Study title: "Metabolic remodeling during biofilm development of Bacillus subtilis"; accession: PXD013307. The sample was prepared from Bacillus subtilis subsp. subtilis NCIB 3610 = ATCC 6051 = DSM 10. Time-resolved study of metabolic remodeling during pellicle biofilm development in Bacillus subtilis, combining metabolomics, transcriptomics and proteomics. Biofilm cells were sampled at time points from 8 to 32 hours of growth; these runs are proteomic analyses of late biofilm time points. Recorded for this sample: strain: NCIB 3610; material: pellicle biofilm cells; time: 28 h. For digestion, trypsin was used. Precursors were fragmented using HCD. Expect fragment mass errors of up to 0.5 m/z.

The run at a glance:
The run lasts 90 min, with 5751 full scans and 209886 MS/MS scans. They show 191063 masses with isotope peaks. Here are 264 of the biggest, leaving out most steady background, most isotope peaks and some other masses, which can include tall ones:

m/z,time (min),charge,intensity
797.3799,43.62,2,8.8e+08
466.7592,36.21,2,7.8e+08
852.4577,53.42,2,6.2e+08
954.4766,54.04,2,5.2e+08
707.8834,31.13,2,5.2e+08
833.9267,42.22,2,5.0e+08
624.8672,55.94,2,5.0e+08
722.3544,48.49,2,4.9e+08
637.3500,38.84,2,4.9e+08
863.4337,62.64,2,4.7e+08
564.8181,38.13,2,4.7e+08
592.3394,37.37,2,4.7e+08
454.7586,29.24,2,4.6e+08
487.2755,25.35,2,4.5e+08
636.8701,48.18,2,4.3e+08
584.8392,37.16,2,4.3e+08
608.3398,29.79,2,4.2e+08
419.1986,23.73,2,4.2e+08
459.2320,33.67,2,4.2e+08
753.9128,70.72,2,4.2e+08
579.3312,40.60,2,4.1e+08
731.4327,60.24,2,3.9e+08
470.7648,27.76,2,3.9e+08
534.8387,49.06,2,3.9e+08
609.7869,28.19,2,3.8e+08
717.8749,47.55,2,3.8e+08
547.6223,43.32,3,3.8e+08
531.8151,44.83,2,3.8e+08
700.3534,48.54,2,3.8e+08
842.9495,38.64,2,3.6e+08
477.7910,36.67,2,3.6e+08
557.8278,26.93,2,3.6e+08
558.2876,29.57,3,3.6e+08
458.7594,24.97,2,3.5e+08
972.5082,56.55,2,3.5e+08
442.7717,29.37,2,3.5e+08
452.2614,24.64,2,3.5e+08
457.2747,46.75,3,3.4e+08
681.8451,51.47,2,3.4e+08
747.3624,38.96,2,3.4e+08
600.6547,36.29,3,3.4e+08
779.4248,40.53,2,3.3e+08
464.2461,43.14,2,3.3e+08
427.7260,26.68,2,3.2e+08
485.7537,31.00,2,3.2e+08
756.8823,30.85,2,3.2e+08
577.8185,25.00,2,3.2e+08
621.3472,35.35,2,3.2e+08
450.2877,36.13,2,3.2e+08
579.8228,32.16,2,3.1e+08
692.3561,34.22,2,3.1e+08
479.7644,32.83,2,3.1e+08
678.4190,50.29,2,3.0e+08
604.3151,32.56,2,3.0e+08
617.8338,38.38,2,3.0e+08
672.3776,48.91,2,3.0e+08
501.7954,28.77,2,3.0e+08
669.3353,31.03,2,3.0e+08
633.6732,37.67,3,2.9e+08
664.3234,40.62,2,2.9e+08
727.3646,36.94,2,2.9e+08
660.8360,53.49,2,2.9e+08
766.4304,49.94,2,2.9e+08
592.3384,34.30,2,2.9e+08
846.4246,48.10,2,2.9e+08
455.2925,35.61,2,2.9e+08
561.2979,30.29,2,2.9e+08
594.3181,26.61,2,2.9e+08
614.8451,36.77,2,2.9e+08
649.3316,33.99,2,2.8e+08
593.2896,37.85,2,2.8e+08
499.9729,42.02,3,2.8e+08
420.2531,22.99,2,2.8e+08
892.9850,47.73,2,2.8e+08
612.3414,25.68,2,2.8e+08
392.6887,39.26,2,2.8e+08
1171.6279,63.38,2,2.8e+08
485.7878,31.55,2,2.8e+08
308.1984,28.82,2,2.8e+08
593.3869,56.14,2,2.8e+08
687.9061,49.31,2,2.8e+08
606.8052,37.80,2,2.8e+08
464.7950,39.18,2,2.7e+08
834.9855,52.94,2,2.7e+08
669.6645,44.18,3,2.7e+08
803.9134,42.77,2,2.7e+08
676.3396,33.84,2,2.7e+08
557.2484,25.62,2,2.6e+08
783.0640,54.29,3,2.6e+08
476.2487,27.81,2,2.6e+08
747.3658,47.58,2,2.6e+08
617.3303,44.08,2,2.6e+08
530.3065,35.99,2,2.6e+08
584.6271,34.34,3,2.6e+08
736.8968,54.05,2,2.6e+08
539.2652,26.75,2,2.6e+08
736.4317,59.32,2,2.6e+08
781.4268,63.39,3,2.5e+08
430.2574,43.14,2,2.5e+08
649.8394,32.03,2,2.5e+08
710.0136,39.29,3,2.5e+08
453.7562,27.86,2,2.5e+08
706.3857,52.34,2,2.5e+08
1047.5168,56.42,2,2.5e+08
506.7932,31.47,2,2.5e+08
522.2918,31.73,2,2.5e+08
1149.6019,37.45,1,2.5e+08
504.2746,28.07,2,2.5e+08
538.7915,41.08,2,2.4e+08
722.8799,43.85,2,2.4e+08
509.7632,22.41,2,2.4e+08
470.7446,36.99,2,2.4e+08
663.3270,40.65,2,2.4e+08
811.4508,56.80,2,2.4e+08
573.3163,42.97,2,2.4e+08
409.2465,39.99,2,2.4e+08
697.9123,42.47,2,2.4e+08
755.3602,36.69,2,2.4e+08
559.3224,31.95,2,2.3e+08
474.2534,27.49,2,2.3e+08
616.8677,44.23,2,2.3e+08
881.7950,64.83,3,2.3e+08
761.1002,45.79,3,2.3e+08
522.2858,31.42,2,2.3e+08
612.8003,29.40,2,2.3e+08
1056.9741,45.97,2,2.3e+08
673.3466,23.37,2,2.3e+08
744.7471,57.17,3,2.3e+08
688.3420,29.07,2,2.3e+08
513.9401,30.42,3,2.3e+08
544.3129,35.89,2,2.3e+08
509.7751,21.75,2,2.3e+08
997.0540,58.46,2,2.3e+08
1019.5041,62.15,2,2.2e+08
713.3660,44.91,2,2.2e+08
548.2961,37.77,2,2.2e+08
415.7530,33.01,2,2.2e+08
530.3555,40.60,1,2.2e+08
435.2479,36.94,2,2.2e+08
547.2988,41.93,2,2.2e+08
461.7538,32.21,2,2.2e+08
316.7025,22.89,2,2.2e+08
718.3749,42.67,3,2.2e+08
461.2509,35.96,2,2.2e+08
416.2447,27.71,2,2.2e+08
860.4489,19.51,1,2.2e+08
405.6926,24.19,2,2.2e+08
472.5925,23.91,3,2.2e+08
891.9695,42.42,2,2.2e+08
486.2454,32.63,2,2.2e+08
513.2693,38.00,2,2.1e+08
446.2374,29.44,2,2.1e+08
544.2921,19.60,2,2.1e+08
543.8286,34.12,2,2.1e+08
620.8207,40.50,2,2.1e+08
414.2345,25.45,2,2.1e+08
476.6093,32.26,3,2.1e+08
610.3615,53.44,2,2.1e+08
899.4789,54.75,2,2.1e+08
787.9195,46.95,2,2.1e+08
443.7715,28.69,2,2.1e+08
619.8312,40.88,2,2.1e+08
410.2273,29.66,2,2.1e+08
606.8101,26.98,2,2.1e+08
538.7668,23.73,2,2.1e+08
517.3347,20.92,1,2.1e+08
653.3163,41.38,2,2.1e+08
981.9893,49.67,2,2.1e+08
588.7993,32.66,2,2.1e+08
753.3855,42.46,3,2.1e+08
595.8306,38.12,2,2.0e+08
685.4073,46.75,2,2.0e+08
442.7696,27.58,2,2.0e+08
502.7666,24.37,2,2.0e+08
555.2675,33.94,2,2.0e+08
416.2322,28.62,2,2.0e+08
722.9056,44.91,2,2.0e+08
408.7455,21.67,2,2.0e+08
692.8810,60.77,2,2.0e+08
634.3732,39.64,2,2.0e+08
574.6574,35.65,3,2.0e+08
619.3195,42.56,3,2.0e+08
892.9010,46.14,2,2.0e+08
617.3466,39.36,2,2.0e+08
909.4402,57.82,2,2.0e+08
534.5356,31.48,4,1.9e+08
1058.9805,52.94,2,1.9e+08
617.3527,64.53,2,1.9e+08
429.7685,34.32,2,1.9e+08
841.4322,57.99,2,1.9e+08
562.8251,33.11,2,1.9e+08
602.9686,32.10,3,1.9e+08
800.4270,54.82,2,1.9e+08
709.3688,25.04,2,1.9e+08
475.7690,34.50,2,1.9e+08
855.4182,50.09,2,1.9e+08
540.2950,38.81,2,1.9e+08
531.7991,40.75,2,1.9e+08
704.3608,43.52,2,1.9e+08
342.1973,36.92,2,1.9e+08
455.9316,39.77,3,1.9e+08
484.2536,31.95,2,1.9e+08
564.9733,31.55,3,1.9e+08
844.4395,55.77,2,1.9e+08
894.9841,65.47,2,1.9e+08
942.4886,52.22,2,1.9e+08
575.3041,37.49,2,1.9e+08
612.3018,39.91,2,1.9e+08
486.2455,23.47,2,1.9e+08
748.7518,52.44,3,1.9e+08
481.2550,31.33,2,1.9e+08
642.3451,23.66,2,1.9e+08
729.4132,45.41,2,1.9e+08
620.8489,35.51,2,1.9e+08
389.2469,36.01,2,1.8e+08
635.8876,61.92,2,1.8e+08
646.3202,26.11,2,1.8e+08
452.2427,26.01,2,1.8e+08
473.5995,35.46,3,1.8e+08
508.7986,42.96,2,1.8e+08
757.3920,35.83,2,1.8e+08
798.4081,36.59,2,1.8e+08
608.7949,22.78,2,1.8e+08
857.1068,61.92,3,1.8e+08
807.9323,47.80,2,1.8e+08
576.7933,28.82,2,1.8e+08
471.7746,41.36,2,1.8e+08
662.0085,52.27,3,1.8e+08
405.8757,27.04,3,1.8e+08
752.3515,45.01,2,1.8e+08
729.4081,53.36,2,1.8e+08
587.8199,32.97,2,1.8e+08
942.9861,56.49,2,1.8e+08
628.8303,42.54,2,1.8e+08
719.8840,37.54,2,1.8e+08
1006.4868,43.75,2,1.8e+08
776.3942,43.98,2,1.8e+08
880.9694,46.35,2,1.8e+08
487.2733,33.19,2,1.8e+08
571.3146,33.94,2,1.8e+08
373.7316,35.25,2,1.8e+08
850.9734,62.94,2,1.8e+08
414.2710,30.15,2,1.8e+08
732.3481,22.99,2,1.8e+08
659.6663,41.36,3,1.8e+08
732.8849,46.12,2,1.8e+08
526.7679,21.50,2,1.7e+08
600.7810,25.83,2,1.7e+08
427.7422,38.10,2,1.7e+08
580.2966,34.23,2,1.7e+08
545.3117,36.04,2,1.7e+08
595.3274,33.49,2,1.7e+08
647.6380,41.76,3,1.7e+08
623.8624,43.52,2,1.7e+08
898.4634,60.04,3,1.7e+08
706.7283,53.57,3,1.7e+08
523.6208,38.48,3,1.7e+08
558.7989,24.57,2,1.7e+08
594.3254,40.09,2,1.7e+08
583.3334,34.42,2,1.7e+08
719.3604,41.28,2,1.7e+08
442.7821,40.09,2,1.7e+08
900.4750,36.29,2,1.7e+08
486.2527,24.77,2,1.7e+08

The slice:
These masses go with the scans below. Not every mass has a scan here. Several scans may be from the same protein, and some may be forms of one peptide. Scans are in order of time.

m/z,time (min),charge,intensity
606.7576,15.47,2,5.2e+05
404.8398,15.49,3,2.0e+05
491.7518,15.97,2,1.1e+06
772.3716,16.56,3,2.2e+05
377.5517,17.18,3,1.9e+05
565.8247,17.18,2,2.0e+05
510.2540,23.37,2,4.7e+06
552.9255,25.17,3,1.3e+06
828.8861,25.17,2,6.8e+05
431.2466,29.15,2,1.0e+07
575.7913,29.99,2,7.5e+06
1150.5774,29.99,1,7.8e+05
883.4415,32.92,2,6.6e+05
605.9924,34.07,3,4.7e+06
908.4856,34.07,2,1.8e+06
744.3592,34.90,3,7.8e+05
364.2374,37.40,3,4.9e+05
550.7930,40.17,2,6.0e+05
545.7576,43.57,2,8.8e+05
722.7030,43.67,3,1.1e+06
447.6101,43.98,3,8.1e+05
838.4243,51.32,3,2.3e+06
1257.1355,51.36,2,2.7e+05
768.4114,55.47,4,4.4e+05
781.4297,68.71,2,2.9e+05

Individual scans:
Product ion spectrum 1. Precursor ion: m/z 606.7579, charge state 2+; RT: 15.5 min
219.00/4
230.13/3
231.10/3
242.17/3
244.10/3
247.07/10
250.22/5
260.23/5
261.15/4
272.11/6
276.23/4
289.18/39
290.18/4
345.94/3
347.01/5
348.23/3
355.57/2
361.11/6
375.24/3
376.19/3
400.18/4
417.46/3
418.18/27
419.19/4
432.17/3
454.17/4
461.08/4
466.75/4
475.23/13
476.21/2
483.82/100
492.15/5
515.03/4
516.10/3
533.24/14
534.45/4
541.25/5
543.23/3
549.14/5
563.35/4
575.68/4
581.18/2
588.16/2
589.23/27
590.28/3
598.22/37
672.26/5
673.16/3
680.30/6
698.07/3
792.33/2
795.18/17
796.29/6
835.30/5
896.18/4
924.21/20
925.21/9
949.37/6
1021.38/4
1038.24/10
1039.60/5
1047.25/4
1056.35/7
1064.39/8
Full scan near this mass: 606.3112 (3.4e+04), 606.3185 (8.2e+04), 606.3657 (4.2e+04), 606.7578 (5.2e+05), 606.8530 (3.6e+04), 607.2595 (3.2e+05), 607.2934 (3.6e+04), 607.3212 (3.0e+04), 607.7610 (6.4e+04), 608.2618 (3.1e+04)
Ranked matches:
- MDNYRDENR (99%)
Fragment ions:
483.82  y7²⁺
289.18  y2
598.22  precursor-H2O²⁺
418.18  y3
924.21  b7
795.18  b6
533.24  y4
1038.24  b8
247.07  b2
925.21  b7 isotope
1064.39  y8-NH3
796.29  b6 isotope
949.37  y7-NH3
361.11  b3
680.30  b5
272.11  y2-NH3
541.25  y8²⁺
672.26  y5-NH3
1021.38  b8-NH3
419.19  y3 isotope
219.00  a2
400.18  y3-H2O

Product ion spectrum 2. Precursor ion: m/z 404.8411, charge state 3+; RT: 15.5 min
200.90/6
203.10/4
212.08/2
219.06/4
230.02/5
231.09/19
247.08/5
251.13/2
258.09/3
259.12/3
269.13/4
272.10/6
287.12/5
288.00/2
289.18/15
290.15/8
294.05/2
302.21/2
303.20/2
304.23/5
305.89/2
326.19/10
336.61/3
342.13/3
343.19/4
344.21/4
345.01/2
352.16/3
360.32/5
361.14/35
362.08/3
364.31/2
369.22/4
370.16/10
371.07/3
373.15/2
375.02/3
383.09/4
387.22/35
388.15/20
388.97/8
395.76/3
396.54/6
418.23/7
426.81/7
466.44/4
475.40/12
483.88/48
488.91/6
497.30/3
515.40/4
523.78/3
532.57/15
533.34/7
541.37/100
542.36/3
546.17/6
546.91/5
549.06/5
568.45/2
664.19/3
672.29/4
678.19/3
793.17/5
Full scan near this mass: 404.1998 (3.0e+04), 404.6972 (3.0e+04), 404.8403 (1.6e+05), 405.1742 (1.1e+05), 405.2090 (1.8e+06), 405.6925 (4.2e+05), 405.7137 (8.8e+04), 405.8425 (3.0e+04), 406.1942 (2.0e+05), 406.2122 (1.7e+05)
Same neutral mass as scan 1, in a different charge state and at about the same time. Recurring here: scan 1's b2, b3, y2, y3, y7²⁺ and y8²⁺.
Ranked matches:
- MDNYRDENR (99%)
Fragment ions:
541.37  y8²⁺
483.88  y7²⁺
361.14  b3
532.57  y8-H2O²⁺ or y8-NH3²⁺
289.18  y2
418.23  y3
247.08  b2
362.08  b3 isotope

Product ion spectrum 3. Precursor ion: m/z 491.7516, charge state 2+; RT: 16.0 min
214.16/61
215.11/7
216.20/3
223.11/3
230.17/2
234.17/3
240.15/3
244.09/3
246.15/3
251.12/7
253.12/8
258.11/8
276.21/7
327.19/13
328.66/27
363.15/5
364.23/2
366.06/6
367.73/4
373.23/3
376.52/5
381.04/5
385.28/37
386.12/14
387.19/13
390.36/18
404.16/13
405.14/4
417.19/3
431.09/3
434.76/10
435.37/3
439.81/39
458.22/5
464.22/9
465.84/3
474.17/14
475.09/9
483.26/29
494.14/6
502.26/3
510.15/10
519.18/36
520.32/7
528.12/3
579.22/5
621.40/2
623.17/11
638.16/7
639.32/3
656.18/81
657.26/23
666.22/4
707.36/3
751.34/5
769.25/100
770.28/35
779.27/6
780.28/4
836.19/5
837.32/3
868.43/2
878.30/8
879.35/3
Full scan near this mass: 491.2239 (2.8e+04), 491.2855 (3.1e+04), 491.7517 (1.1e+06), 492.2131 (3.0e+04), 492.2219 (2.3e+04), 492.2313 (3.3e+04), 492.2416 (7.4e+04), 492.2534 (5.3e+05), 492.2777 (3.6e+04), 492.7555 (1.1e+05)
Ranked matches:
- NVIHDQEK (99%)
Fragment ions:
769.25  y6
656.18  y5
214.16  b2
385.28  y6²⁺
519.18  y4
770.28  y6 isotope
328.66  y5²⁺
657.26  y5 isotope
327.19  b3
404.16  y3
434.76  y7²⁺
464.22  b4
258.11  y2-H2O
638.16  y5-H2O
520.32  y4 isotope
276.21  y2
579.22  b5
751.34  y6-H2O
405.14  y3 isotope
707.36  b6
502.26  y4-NH3
868.43  y7

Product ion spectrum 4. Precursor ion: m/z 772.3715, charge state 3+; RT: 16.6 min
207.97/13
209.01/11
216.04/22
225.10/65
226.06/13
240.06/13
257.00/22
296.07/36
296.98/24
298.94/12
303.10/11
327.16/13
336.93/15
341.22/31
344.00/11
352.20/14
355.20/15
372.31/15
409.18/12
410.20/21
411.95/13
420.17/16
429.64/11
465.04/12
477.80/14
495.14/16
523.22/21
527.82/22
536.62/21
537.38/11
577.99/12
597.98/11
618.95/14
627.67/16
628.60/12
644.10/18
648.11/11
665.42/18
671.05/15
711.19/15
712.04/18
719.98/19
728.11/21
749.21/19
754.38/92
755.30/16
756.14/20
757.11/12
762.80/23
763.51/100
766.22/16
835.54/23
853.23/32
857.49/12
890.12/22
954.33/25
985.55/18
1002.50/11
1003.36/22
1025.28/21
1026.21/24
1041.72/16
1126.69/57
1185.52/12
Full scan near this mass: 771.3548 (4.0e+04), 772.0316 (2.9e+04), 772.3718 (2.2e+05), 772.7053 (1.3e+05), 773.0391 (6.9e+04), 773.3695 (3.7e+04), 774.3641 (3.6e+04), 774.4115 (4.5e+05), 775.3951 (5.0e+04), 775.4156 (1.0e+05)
Ranked matches:
- QSSSQQQTQSVTATSTSSESKK (99%)
Fragment ions:
1126.69  y11
853.23  y8
954.33  y9
835.54  y16²⁺
216.04  b2
1003.36  b9
1025.28  y10
756.14  b7-H2O
665.42  y6
766.22  y7
477.80  y9²⁺
757.11  b7-H2O isotope
303.10  b3

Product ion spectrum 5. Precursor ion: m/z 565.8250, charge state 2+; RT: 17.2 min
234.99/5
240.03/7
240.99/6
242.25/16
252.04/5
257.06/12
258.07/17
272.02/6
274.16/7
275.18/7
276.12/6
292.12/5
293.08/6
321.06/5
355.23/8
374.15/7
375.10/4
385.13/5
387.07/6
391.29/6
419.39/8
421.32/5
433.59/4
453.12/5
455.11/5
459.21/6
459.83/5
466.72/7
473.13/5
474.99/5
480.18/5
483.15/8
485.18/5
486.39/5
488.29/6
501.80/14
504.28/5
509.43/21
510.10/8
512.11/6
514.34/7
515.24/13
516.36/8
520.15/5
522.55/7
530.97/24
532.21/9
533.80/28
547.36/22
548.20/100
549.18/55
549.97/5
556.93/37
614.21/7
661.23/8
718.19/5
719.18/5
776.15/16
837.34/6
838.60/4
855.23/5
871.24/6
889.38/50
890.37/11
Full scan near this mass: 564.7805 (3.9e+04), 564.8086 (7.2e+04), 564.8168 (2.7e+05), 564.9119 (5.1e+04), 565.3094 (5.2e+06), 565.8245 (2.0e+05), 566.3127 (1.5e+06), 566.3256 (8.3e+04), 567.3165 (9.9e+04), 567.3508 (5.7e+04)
Ranked matches:
- IKLDQKEEK (99%)
Fragment ions:
889.38  y7
556.93  precursor-H2O²⁺
509.43  y8²⁺
258.07  y2-H2O or y4-H2O²⁺
776.15  y6
242.25  b2
515.24  y4-H2O
890.37  y7 isotope
355.23  b3
661.23  y5
387.07  y3-H2O
837.34  b7-H2O
453.12  b4-NH3

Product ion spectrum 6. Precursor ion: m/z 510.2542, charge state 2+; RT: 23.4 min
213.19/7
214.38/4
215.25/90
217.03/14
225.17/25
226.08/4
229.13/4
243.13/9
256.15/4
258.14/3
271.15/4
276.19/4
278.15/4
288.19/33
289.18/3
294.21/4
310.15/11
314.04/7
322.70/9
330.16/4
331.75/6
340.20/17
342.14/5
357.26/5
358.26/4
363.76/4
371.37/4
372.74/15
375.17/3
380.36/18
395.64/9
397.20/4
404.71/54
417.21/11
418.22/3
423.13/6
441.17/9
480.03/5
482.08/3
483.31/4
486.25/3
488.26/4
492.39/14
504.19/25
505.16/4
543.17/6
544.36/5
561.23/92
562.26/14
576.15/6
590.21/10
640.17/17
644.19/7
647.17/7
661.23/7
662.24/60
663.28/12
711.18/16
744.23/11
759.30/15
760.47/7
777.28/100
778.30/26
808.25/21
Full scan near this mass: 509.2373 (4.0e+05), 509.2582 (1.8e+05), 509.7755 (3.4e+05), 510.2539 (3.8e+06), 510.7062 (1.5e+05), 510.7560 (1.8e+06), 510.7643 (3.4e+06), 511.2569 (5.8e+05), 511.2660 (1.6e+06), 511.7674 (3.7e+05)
Ranked matches:
- EIDTGSELR (99%)
Fragment ions:
777.28  y7
561.23  y5
215.25  a2
662.24  y6
288.19  y2
778.30  y7 isotope
504.19  y4
225.17  b2-H2O
340.20  b3-H2O
759.30  y7-H2O
562.26  y5 isotope
663.28  y6 isotope
417.21  y3
243.13  b2
441.17  b4-H2O
760.47  y7-H2O isotope
644.19  y6-H2O
543.17  y5-H2O
271.15  y2-NH3
505.16  y4 isotope
330.16  a3
418.22  y3 isotope
486.25  y4-H2O

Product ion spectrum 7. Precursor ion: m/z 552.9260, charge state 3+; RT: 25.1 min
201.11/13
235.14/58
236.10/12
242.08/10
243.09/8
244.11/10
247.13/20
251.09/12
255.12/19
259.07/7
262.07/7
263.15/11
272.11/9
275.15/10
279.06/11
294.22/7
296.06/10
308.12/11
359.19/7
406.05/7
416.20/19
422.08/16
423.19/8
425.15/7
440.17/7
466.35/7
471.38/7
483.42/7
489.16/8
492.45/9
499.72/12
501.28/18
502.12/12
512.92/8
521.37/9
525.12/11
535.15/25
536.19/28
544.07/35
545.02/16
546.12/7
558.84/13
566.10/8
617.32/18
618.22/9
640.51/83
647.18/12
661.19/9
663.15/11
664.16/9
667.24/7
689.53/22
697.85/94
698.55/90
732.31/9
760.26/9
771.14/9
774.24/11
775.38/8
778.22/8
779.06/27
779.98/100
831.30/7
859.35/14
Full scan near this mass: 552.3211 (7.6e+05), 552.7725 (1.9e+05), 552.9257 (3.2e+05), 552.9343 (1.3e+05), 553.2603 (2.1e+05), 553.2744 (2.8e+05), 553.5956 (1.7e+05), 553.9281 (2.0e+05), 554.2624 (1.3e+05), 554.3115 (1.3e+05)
Ranked matches:
- VYDYDRLDSNGSPR (99%)
Fragment ions:
697.85  y12²⁺
640.51  y11²⁺
235.14  a2
255.12  y2-NH3
416.20  y4
501.28  y9²⁺
617.32  y6
558.84  y10²⁺
263.15  b2
618.22  y6 isotope
732.31  y7
272.11  y2
359.19  y3

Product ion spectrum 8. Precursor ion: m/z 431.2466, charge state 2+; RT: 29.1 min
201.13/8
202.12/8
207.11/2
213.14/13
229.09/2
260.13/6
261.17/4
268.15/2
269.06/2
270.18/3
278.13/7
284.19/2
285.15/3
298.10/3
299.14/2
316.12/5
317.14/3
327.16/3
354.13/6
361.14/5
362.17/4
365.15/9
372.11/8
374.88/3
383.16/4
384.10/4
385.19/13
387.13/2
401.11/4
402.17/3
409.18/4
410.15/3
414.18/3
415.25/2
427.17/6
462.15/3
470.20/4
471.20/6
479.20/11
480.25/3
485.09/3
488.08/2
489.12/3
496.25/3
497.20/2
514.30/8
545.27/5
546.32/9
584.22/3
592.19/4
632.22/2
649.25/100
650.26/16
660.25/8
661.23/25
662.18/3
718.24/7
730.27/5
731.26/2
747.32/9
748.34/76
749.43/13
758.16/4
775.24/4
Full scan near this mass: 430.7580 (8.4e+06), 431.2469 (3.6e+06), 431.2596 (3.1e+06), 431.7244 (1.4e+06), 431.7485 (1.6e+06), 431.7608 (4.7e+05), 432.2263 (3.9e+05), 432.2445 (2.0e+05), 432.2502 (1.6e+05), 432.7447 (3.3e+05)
Ranked matches:
- IVGINSMK (95%)
Fragment ions:
649.25  y6
748.34  y7
650.26  y6 isotope
749.43  y7 isotope
213.14  b2
479.20  y4
365.15  y3
278.13  y2
260.13  y2-H2O
383.16  b4
592.19  y5
270.18  b3
462.15  y4-NH3
584.22  b6

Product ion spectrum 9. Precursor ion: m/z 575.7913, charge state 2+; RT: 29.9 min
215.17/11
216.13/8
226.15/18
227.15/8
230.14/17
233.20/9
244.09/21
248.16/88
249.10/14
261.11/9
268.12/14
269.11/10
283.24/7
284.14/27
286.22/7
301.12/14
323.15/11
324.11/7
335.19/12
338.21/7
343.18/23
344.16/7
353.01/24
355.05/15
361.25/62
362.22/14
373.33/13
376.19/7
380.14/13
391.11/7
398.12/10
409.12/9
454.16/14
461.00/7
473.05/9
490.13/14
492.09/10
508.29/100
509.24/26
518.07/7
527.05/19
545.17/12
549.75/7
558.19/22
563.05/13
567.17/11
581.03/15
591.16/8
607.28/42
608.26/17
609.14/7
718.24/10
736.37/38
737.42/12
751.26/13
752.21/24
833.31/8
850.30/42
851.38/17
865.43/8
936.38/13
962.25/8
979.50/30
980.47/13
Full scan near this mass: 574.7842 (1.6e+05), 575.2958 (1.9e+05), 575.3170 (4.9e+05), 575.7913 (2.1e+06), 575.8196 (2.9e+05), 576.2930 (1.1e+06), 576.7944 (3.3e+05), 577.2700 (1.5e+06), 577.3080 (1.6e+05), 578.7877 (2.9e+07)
Ranked matches:
- GNENEVFLTK (99%)
Fragment ions:
508.29  y4
248.16  y2
361.25  y3
850.30  y7
607.28  y5
736.37  y6
979.50  y8
284.14  b3-NH3
509.24  y4 isotope
343.18  y3-H2O
608.26  y5 isotope
230.14  y2-H2O
851.38  y7 isotope
362.22  y3 isotope
301.12  b3
980.47  y8 isotope
737.42  y6 isotope
398.12  b4-NH3
283.24  b3-H2O

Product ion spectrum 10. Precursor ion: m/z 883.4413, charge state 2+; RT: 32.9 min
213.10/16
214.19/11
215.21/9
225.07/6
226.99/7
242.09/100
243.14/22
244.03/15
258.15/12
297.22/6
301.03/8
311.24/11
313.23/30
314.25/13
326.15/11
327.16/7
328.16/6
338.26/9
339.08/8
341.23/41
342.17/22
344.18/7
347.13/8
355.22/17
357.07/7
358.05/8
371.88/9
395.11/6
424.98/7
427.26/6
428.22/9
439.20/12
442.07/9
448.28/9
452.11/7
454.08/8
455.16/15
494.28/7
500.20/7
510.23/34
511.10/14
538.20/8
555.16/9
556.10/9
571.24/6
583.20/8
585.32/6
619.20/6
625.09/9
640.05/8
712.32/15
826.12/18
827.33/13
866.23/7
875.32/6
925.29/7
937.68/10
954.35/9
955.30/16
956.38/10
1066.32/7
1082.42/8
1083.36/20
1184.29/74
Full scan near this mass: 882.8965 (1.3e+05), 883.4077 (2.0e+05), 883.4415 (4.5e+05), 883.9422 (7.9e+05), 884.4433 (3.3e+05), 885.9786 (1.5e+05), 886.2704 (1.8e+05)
Ranked matches:
- GALVLETQQNSDATYR (99%)
Fragment ions:
242.09  b3
341.23  b4
510.23  y4
313.23  a4
712.32  y6
511.10  y4 isotope
439.20  y3
338.26  y2
954.35  y8
1082.42  y9
583.20  b6 or y10-H2O²⁺
225.07  b3-NH3

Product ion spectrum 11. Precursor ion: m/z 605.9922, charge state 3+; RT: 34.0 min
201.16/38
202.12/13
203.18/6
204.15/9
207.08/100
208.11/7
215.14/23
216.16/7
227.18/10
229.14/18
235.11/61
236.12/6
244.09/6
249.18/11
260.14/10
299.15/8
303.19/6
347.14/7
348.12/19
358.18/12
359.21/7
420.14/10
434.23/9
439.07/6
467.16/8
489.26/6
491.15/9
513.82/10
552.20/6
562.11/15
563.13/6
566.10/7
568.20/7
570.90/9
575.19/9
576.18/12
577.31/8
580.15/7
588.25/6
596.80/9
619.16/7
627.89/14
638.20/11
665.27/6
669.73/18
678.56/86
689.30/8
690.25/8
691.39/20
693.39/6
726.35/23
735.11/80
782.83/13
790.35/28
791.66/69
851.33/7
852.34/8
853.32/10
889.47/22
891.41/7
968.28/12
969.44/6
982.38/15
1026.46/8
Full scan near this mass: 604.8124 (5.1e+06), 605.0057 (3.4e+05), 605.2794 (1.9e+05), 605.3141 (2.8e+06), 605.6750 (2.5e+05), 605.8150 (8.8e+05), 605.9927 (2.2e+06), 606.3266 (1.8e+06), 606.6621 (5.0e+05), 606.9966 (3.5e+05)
Ranked matches:
- AYIITNNHVVEGASSLK (99%)
Fragment ions:
207.08  a2
678.56  y13²⁺
735.11  y14²⁺
791.66  y15²⁺
235.11  b2
790.35  b7 or y8
889.47  y9
691.39  y7
348.12  b3
627.89  y12²⁺ or b11²⁺
513.82  y10²⁺ or b9²⁺
260.14  y2
570.90  y11²⁺
434.23  y4
1026.46  y10 or b9
347.14  y3

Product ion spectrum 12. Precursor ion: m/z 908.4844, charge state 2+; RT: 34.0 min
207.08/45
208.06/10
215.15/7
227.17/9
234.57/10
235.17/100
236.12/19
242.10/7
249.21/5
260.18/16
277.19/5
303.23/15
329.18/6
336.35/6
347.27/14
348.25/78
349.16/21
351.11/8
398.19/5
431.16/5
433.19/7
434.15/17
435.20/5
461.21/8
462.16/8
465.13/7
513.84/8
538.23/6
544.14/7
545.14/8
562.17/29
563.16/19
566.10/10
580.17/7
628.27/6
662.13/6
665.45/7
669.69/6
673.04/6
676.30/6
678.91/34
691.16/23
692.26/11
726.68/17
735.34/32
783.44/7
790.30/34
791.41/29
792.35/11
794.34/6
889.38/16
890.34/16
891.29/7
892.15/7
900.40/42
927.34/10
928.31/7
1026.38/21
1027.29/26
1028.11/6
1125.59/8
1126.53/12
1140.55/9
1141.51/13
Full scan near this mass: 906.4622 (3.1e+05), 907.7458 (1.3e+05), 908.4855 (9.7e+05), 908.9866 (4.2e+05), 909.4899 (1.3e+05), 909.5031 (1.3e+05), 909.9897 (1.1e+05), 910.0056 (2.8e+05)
Same neutral mass as scan 11, in a different charge state and at about the same time. Shared peaks include scan 11's b2, b3, y2, y3, y4, y7 and y9.
Ranked matches:
- AYIITNNHVVEGASSLK (99%)
Fragment ions:
235.17  b2
348.25  b3
207.08  a2
900.40  precursor-NH3²⁺
790.30  y8 or b7
735.34  b14²⁺ or y14²⁺
562.17  y6 or b5
691.16  y7
1026.38  b9 or y10
434.15  y4
260.18  y2
889.38  y9
347.27  y3
692.26  y7 isotope
927.34  b8
1140.55  y11
1125.59  b10
545.14  y6-NH3 or b5-NH3
513.84  y10²⁺ or b9²⁺
461.21  b4
928.31  b8 isotope
242.10  y2-H2O
433.19  a4
329.18  y3-H2O
676.30  b6
435.20  y4 isotope

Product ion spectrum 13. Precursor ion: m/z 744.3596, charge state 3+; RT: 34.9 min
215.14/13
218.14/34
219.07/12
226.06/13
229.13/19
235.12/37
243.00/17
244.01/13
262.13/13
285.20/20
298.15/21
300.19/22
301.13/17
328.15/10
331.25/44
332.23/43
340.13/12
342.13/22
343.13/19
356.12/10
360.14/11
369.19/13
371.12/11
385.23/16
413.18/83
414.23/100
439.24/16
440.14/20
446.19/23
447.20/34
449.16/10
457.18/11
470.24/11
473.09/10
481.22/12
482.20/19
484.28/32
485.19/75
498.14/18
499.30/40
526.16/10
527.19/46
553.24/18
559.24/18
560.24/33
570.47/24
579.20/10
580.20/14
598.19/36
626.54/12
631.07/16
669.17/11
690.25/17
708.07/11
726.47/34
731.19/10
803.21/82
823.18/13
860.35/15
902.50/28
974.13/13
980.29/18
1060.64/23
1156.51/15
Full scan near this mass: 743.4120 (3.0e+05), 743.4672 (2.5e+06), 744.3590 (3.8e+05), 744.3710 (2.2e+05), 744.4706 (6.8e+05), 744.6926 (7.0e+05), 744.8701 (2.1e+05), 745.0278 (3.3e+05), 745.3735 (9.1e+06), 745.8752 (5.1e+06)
Ranked matches:
- AVNAATVPHVDGYIDESTESR (90%)
Fragment ions:
803.21  y14²⁺
285.20  b3
690.25  y6-H2O
1156.51  y10
823.18  y7
974.13  y18²⁺
262.13  y2
481.22  b10²⁺
356.12  b4
579.20  y5

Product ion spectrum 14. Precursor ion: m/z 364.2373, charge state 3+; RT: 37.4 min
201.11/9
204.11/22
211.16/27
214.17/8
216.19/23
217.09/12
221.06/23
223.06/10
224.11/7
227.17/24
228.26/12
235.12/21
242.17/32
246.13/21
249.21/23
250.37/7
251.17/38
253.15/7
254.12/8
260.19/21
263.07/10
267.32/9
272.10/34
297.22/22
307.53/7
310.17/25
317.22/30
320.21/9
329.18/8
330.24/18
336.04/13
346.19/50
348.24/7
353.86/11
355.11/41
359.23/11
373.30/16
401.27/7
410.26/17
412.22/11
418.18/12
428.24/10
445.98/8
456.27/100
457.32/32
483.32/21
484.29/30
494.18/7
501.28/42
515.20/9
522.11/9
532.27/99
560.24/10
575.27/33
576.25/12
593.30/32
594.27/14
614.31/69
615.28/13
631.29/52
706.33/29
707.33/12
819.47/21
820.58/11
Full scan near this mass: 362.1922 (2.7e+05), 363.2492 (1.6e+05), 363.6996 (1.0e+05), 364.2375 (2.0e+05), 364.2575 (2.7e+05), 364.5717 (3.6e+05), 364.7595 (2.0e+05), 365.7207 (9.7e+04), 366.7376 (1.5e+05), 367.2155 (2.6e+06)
Ranked matches:
- ISALLHPLVK (99%)
Fragment ions:
456.27  y4
272.10  b3
457.32  y4 isotope
593.30  y5
706.33  y6
297.22  y5²⁺
246.13  y2
819.47  y7
410.26  y7²⁺
594.27  y5 isotope
707.33  y6 isotope
820.58  y7 isotope
359.23  y3
353.86  y6²⁺
201.11  b2
445.98  y8²⁺
254.12  b3-H2O
401.27  y7-H2O²⁺

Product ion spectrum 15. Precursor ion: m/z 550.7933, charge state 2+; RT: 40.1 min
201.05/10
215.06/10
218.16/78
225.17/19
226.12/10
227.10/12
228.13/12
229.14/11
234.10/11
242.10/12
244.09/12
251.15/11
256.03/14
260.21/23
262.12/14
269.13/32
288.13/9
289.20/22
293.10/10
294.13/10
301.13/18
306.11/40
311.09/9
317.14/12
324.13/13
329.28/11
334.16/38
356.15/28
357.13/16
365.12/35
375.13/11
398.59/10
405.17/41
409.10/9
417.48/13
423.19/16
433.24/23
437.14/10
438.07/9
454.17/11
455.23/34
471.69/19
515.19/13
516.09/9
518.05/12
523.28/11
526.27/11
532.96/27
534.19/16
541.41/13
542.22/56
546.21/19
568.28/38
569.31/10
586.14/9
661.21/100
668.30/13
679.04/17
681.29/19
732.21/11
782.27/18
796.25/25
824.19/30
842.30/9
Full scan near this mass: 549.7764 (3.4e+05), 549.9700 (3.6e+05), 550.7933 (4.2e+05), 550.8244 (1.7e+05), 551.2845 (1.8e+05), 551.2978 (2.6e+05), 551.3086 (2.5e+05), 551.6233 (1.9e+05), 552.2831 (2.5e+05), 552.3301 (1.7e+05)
Ranked matches:
- GTC[+57.0215]TLIVSHI (99%)
Fragment ions:
542.22  precursor-H2O²⁺
568.28  y5
455.23  y4
269.13  y2
356.15  y3
471.69  y8²⁺
681.29  y6
301.13  b3-H2O
515.19  b5-H2O
437.14  y4-H2O
569.31  y5 isotope

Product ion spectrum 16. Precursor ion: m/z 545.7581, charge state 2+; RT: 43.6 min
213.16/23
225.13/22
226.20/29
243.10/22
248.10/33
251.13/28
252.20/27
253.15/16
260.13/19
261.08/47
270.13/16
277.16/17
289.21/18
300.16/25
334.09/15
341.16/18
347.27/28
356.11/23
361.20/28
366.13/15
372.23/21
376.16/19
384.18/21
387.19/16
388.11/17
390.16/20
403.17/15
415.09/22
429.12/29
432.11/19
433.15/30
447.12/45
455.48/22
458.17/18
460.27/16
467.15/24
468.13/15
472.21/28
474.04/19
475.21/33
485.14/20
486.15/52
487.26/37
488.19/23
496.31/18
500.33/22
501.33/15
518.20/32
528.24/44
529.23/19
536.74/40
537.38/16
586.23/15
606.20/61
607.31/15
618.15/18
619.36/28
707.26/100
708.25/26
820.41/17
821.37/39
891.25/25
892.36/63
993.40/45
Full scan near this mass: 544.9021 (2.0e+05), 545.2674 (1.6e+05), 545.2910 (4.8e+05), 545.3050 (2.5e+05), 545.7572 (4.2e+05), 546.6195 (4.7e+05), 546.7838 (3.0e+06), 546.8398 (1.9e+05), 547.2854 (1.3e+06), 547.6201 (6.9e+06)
Ranked matches: unidentified

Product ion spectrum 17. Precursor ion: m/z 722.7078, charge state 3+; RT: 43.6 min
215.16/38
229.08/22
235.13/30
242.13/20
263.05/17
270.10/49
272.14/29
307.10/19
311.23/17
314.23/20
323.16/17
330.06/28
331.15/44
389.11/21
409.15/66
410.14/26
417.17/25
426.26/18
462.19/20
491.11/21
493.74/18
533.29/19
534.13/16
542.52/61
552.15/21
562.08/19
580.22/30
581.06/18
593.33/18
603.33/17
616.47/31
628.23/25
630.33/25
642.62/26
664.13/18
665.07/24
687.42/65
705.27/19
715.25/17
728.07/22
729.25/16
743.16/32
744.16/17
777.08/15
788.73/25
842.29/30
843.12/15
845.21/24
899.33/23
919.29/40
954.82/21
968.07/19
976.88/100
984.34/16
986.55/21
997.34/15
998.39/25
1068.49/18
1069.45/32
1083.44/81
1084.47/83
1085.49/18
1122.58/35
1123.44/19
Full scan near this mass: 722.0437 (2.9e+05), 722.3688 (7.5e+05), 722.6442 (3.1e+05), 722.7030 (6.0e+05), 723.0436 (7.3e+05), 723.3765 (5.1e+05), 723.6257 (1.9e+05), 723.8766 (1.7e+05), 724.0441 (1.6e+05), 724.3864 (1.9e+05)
Ranked matches:
- IKPGDFYYVPSGTLHALC[+57.0215]K (99%)
Fragment ions:
1083.44  y10 or b9
542.52  y10²⁺ or b9²⁺
842.29  y7
628.23  y5
899.33  y8
491.11  y4
986.55  y9
242.13  b2
533.29  b9-H2O²⁺ or y10-H2O²⁺
307.10  y2
493.74  y9²⁺
311.23  a3
984.34  b8
843.12  y7 isotope

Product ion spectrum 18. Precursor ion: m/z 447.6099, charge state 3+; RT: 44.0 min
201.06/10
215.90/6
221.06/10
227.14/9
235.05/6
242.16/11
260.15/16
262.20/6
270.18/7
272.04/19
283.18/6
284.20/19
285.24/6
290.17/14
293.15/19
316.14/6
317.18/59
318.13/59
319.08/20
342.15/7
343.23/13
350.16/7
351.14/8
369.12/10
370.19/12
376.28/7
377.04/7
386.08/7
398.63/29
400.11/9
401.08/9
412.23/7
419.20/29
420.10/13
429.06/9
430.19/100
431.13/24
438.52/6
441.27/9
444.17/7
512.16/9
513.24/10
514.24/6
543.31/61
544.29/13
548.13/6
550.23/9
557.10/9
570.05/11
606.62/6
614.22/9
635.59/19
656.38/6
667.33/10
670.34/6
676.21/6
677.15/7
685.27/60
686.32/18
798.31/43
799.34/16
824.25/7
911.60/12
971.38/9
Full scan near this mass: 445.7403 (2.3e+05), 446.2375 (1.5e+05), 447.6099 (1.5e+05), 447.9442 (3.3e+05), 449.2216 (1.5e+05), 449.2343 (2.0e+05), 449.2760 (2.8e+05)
Ranked matches:
- AGLKAEDIIIGLK (99%)
Fragment ions:
430.19  y4
543.31  y5
685.27  b7
317.18  y3
798.31  b8
431.13  y4 isotope
635.59  y12²⁺
686.32  b7 isotope
799.34  b8 isotope
260.15  y2
544.29  y5 isotope
343.23  b7²⁺
370.19  b4
911.60  b9
242.16  b3 or y2-H2O
667.33  b7-H2O
221.06  b5²⁺
513.24  b10²⁺
550.23  y10²⁺
971.38  y9
441.27  b5
342.15  a4
412.23  y4-H2O
656.38  y6

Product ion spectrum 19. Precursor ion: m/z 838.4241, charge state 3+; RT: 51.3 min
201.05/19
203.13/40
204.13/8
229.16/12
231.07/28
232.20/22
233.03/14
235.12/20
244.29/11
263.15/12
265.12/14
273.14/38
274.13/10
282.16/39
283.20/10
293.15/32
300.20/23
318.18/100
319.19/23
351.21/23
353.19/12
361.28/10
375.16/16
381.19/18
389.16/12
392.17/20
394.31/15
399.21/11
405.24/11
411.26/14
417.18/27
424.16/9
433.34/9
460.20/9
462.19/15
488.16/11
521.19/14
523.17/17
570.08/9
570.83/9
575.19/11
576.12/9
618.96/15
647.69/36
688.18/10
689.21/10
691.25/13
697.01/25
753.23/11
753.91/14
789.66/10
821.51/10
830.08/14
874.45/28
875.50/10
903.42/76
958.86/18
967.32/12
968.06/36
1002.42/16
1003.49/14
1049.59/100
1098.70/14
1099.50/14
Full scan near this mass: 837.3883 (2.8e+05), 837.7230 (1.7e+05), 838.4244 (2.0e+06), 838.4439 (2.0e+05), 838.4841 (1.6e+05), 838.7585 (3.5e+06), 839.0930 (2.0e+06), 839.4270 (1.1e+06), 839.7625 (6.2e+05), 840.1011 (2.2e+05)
Ranked matches:
- SVMVYEMPALVGPHQGELLTEGR (99%)
Fragment ions:
318.18  b3
903.42  y17²⁺
647.69  y12²⁺
874.45  y8
417.18  b4
697.01  y13²⁺
1002.42  y9
462.19  y4
618.96  y11²⁺
1098.70  y20²⁺
691.25  b6-H2O
389.16  a4
575.19  y5
399.21  b4-H2O
361.28  y3
875.50  y8 isotope

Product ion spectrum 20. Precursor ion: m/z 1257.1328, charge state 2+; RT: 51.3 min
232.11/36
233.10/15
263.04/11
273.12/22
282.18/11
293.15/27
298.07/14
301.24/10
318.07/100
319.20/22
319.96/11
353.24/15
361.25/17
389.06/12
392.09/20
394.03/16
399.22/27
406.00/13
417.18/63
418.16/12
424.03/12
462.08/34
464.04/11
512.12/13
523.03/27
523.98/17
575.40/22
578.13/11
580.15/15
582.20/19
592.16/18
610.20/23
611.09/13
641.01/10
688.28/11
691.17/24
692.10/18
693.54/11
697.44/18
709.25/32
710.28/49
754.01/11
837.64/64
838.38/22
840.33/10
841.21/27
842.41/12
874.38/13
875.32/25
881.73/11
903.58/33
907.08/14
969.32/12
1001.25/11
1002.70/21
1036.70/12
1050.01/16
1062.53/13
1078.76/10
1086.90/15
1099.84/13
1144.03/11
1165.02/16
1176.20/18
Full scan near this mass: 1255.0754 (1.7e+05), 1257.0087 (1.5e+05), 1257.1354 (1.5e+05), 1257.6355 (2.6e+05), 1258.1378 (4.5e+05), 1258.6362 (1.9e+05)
Same neutral mass as scan 19, in a different charge state and at about the same time. Recurring here: that scan's b3, b4, y3, y4, y5 and y8.
Ranked matches:
- SVMVYEMPALVGPHQGELLTEGR (99%)
Fragment ions:
318.07  b3
837.64  y16²⁺
417.18  b4
232.11  y2
462.08  y4
709.25  b6
399.22  b4-H2O
575.40  y5
361.25  y3
580.15  b5
874.38  y8
418.16  b4 isotope
688.28  y6
840.33  b7

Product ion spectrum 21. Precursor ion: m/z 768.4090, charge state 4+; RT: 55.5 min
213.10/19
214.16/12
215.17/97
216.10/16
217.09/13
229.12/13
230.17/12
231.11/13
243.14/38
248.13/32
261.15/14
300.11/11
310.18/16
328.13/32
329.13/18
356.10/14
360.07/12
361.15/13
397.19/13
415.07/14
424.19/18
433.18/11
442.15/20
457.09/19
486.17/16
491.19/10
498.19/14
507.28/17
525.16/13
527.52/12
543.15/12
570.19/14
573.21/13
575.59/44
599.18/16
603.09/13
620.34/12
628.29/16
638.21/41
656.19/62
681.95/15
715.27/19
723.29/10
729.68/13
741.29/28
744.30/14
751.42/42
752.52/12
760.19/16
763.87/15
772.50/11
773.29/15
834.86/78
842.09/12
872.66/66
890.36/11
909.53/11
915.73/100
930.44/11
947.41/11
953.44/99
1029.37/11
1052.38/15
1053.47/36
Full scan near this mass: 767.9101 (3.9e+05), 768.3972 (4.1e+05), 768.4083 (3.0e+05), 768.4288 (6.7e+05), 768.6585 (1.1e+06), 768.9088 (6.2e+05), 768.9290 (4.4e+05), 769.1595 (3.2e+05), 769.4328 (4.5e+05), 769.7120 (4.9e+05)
Ranked matches:
- TLIELWEEHREVFGGVEGDRFPLLTK (90%)
Fragment ions:
215.17  b2
834.86  y21³⁺
248.13  y2
328.13  b3
457.09  b4
310.18  b3-H2O
570.19  b5
231.11  y2-NH3
361.15  y3
842.09  b13²⁺
300.11  a3

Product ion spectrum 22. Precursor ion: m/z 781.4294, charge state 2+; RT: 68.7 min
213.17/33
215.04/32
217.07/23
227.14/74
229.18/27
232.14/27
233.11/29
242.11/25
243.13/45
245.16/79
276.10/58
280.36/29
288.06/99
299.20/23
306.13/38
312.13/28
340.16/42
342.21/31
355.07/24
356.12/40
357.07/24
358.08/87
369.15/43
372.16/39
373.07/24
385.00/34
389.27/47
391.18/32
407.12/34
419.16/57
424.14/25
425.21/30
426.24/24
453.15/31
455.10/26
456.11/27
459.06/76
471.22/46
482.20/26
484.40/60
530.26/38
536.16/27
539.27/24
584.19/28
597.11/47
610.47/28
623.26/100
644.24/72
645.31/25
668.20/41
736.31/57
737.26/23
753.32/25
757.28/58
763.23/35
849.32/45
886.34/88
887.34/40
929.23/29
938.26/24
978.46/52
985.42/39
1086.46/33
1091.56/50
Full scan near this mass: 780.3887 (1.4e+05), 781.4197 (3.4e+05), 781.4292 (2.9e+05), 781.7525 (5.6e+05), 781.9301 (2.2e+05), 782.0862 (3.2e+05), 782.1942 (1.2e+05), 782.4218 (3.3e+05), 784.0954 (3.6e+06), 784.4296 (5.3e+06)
Ranked matches:
- EDLLLELLSFNQK (99%)
Fragment ions:
623.26  y5
358.08  b3
245.16  b2
736.31  y6
978.46  y8
1091.56  y9
389.27  y3
471.22  b4
849.32  y7
453.15  b4-H2O
425.21  y7²⁺
584.19  b5
536.16  y4
737.26  y6 isotope
217.07  a2

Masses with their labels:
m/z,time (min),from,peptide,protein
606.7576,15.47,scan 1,MDNYRDENR,htrA
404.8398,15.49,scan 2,MDNYRDENR,htrA
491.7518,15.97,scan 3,NVIHDQEK,htrA
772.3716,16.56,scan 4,QSSSQQQTQSVTATSTSSESKK,htrA
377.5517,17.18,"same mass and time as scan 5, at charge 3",IKLDQKEEK,htrA
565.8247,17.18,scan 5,IKLDQKEEK,htrA
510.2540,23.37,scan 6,EIDTGSELR,htrA
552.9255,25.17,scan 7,VYDYDRLDSNGSPR,yvyI
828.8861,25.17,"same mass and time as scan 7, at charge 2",VYDYDRLDSNGSPR,yvyI
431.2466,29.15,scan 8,IVGINSMK,htrA
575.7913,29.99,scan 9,GNENEVFLTK,htrA
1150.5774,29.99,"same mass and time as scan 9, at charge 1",GNENEVFLTK,htrA
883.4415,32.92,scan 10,GALVLETQQNSDATYR,yvyI
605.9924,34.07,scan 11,AYIITNNHVVEGASSLK,htrA
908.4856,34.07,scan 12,AYIITNNHVVEGASSLK,htrA
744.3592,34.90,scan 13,AVNAATVPHVDGYIDESTESR,yvyI
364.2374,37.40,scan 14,ISALLHPLVK,resC
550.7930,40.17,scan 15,GTC[+57.0215]TLIVSHI,yvyI
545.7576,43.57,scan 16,unknown,-
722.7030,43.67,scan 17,IKPGDFYYVPSGTLHALC[+57.0215]K,yvyI
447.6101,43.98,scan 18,AGLKAEDIIIGLK,htrA
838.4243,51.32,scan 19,SVMVYEMPALVGPHQGELLTEGR,resC
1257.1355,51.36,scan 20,SVMVYEMPALVGPHQGELLTEGR,resC
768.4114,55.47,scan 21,TLIELWEEHREVFGGVEGDRFPLLTK,yvyI
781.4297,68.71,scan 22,EDLLLELLSFNQK,ycnC

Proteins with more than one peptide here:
- Scans 1, 2, 3, 4, 5, 6, 8, 9, 11, 12 and 18: 9 peptides of Serine protease Do-like HtrA (htrA, O34358). These scans cover residues 1-9, 12-21, 33-40, 81-102, 172-188, 301-308, 388-400, 403-411 and 439-447 of its 449 residues.
- Scans 7, 10, 13, 15, 17 and 21: 6 peptides of Putative mannose-6-phosphate isomerase YvyI (yvyI, P39841). These scans cover residues 60-85, 159-207, 214-234 and 307-316 of its 316 residues.
- Scans 14, 19 and 20: 2 peptides of Cytochrome c biogenesis protein ResC (resC, P35162). These scans cover residues 215-237 and 278-287 of its 391 residues.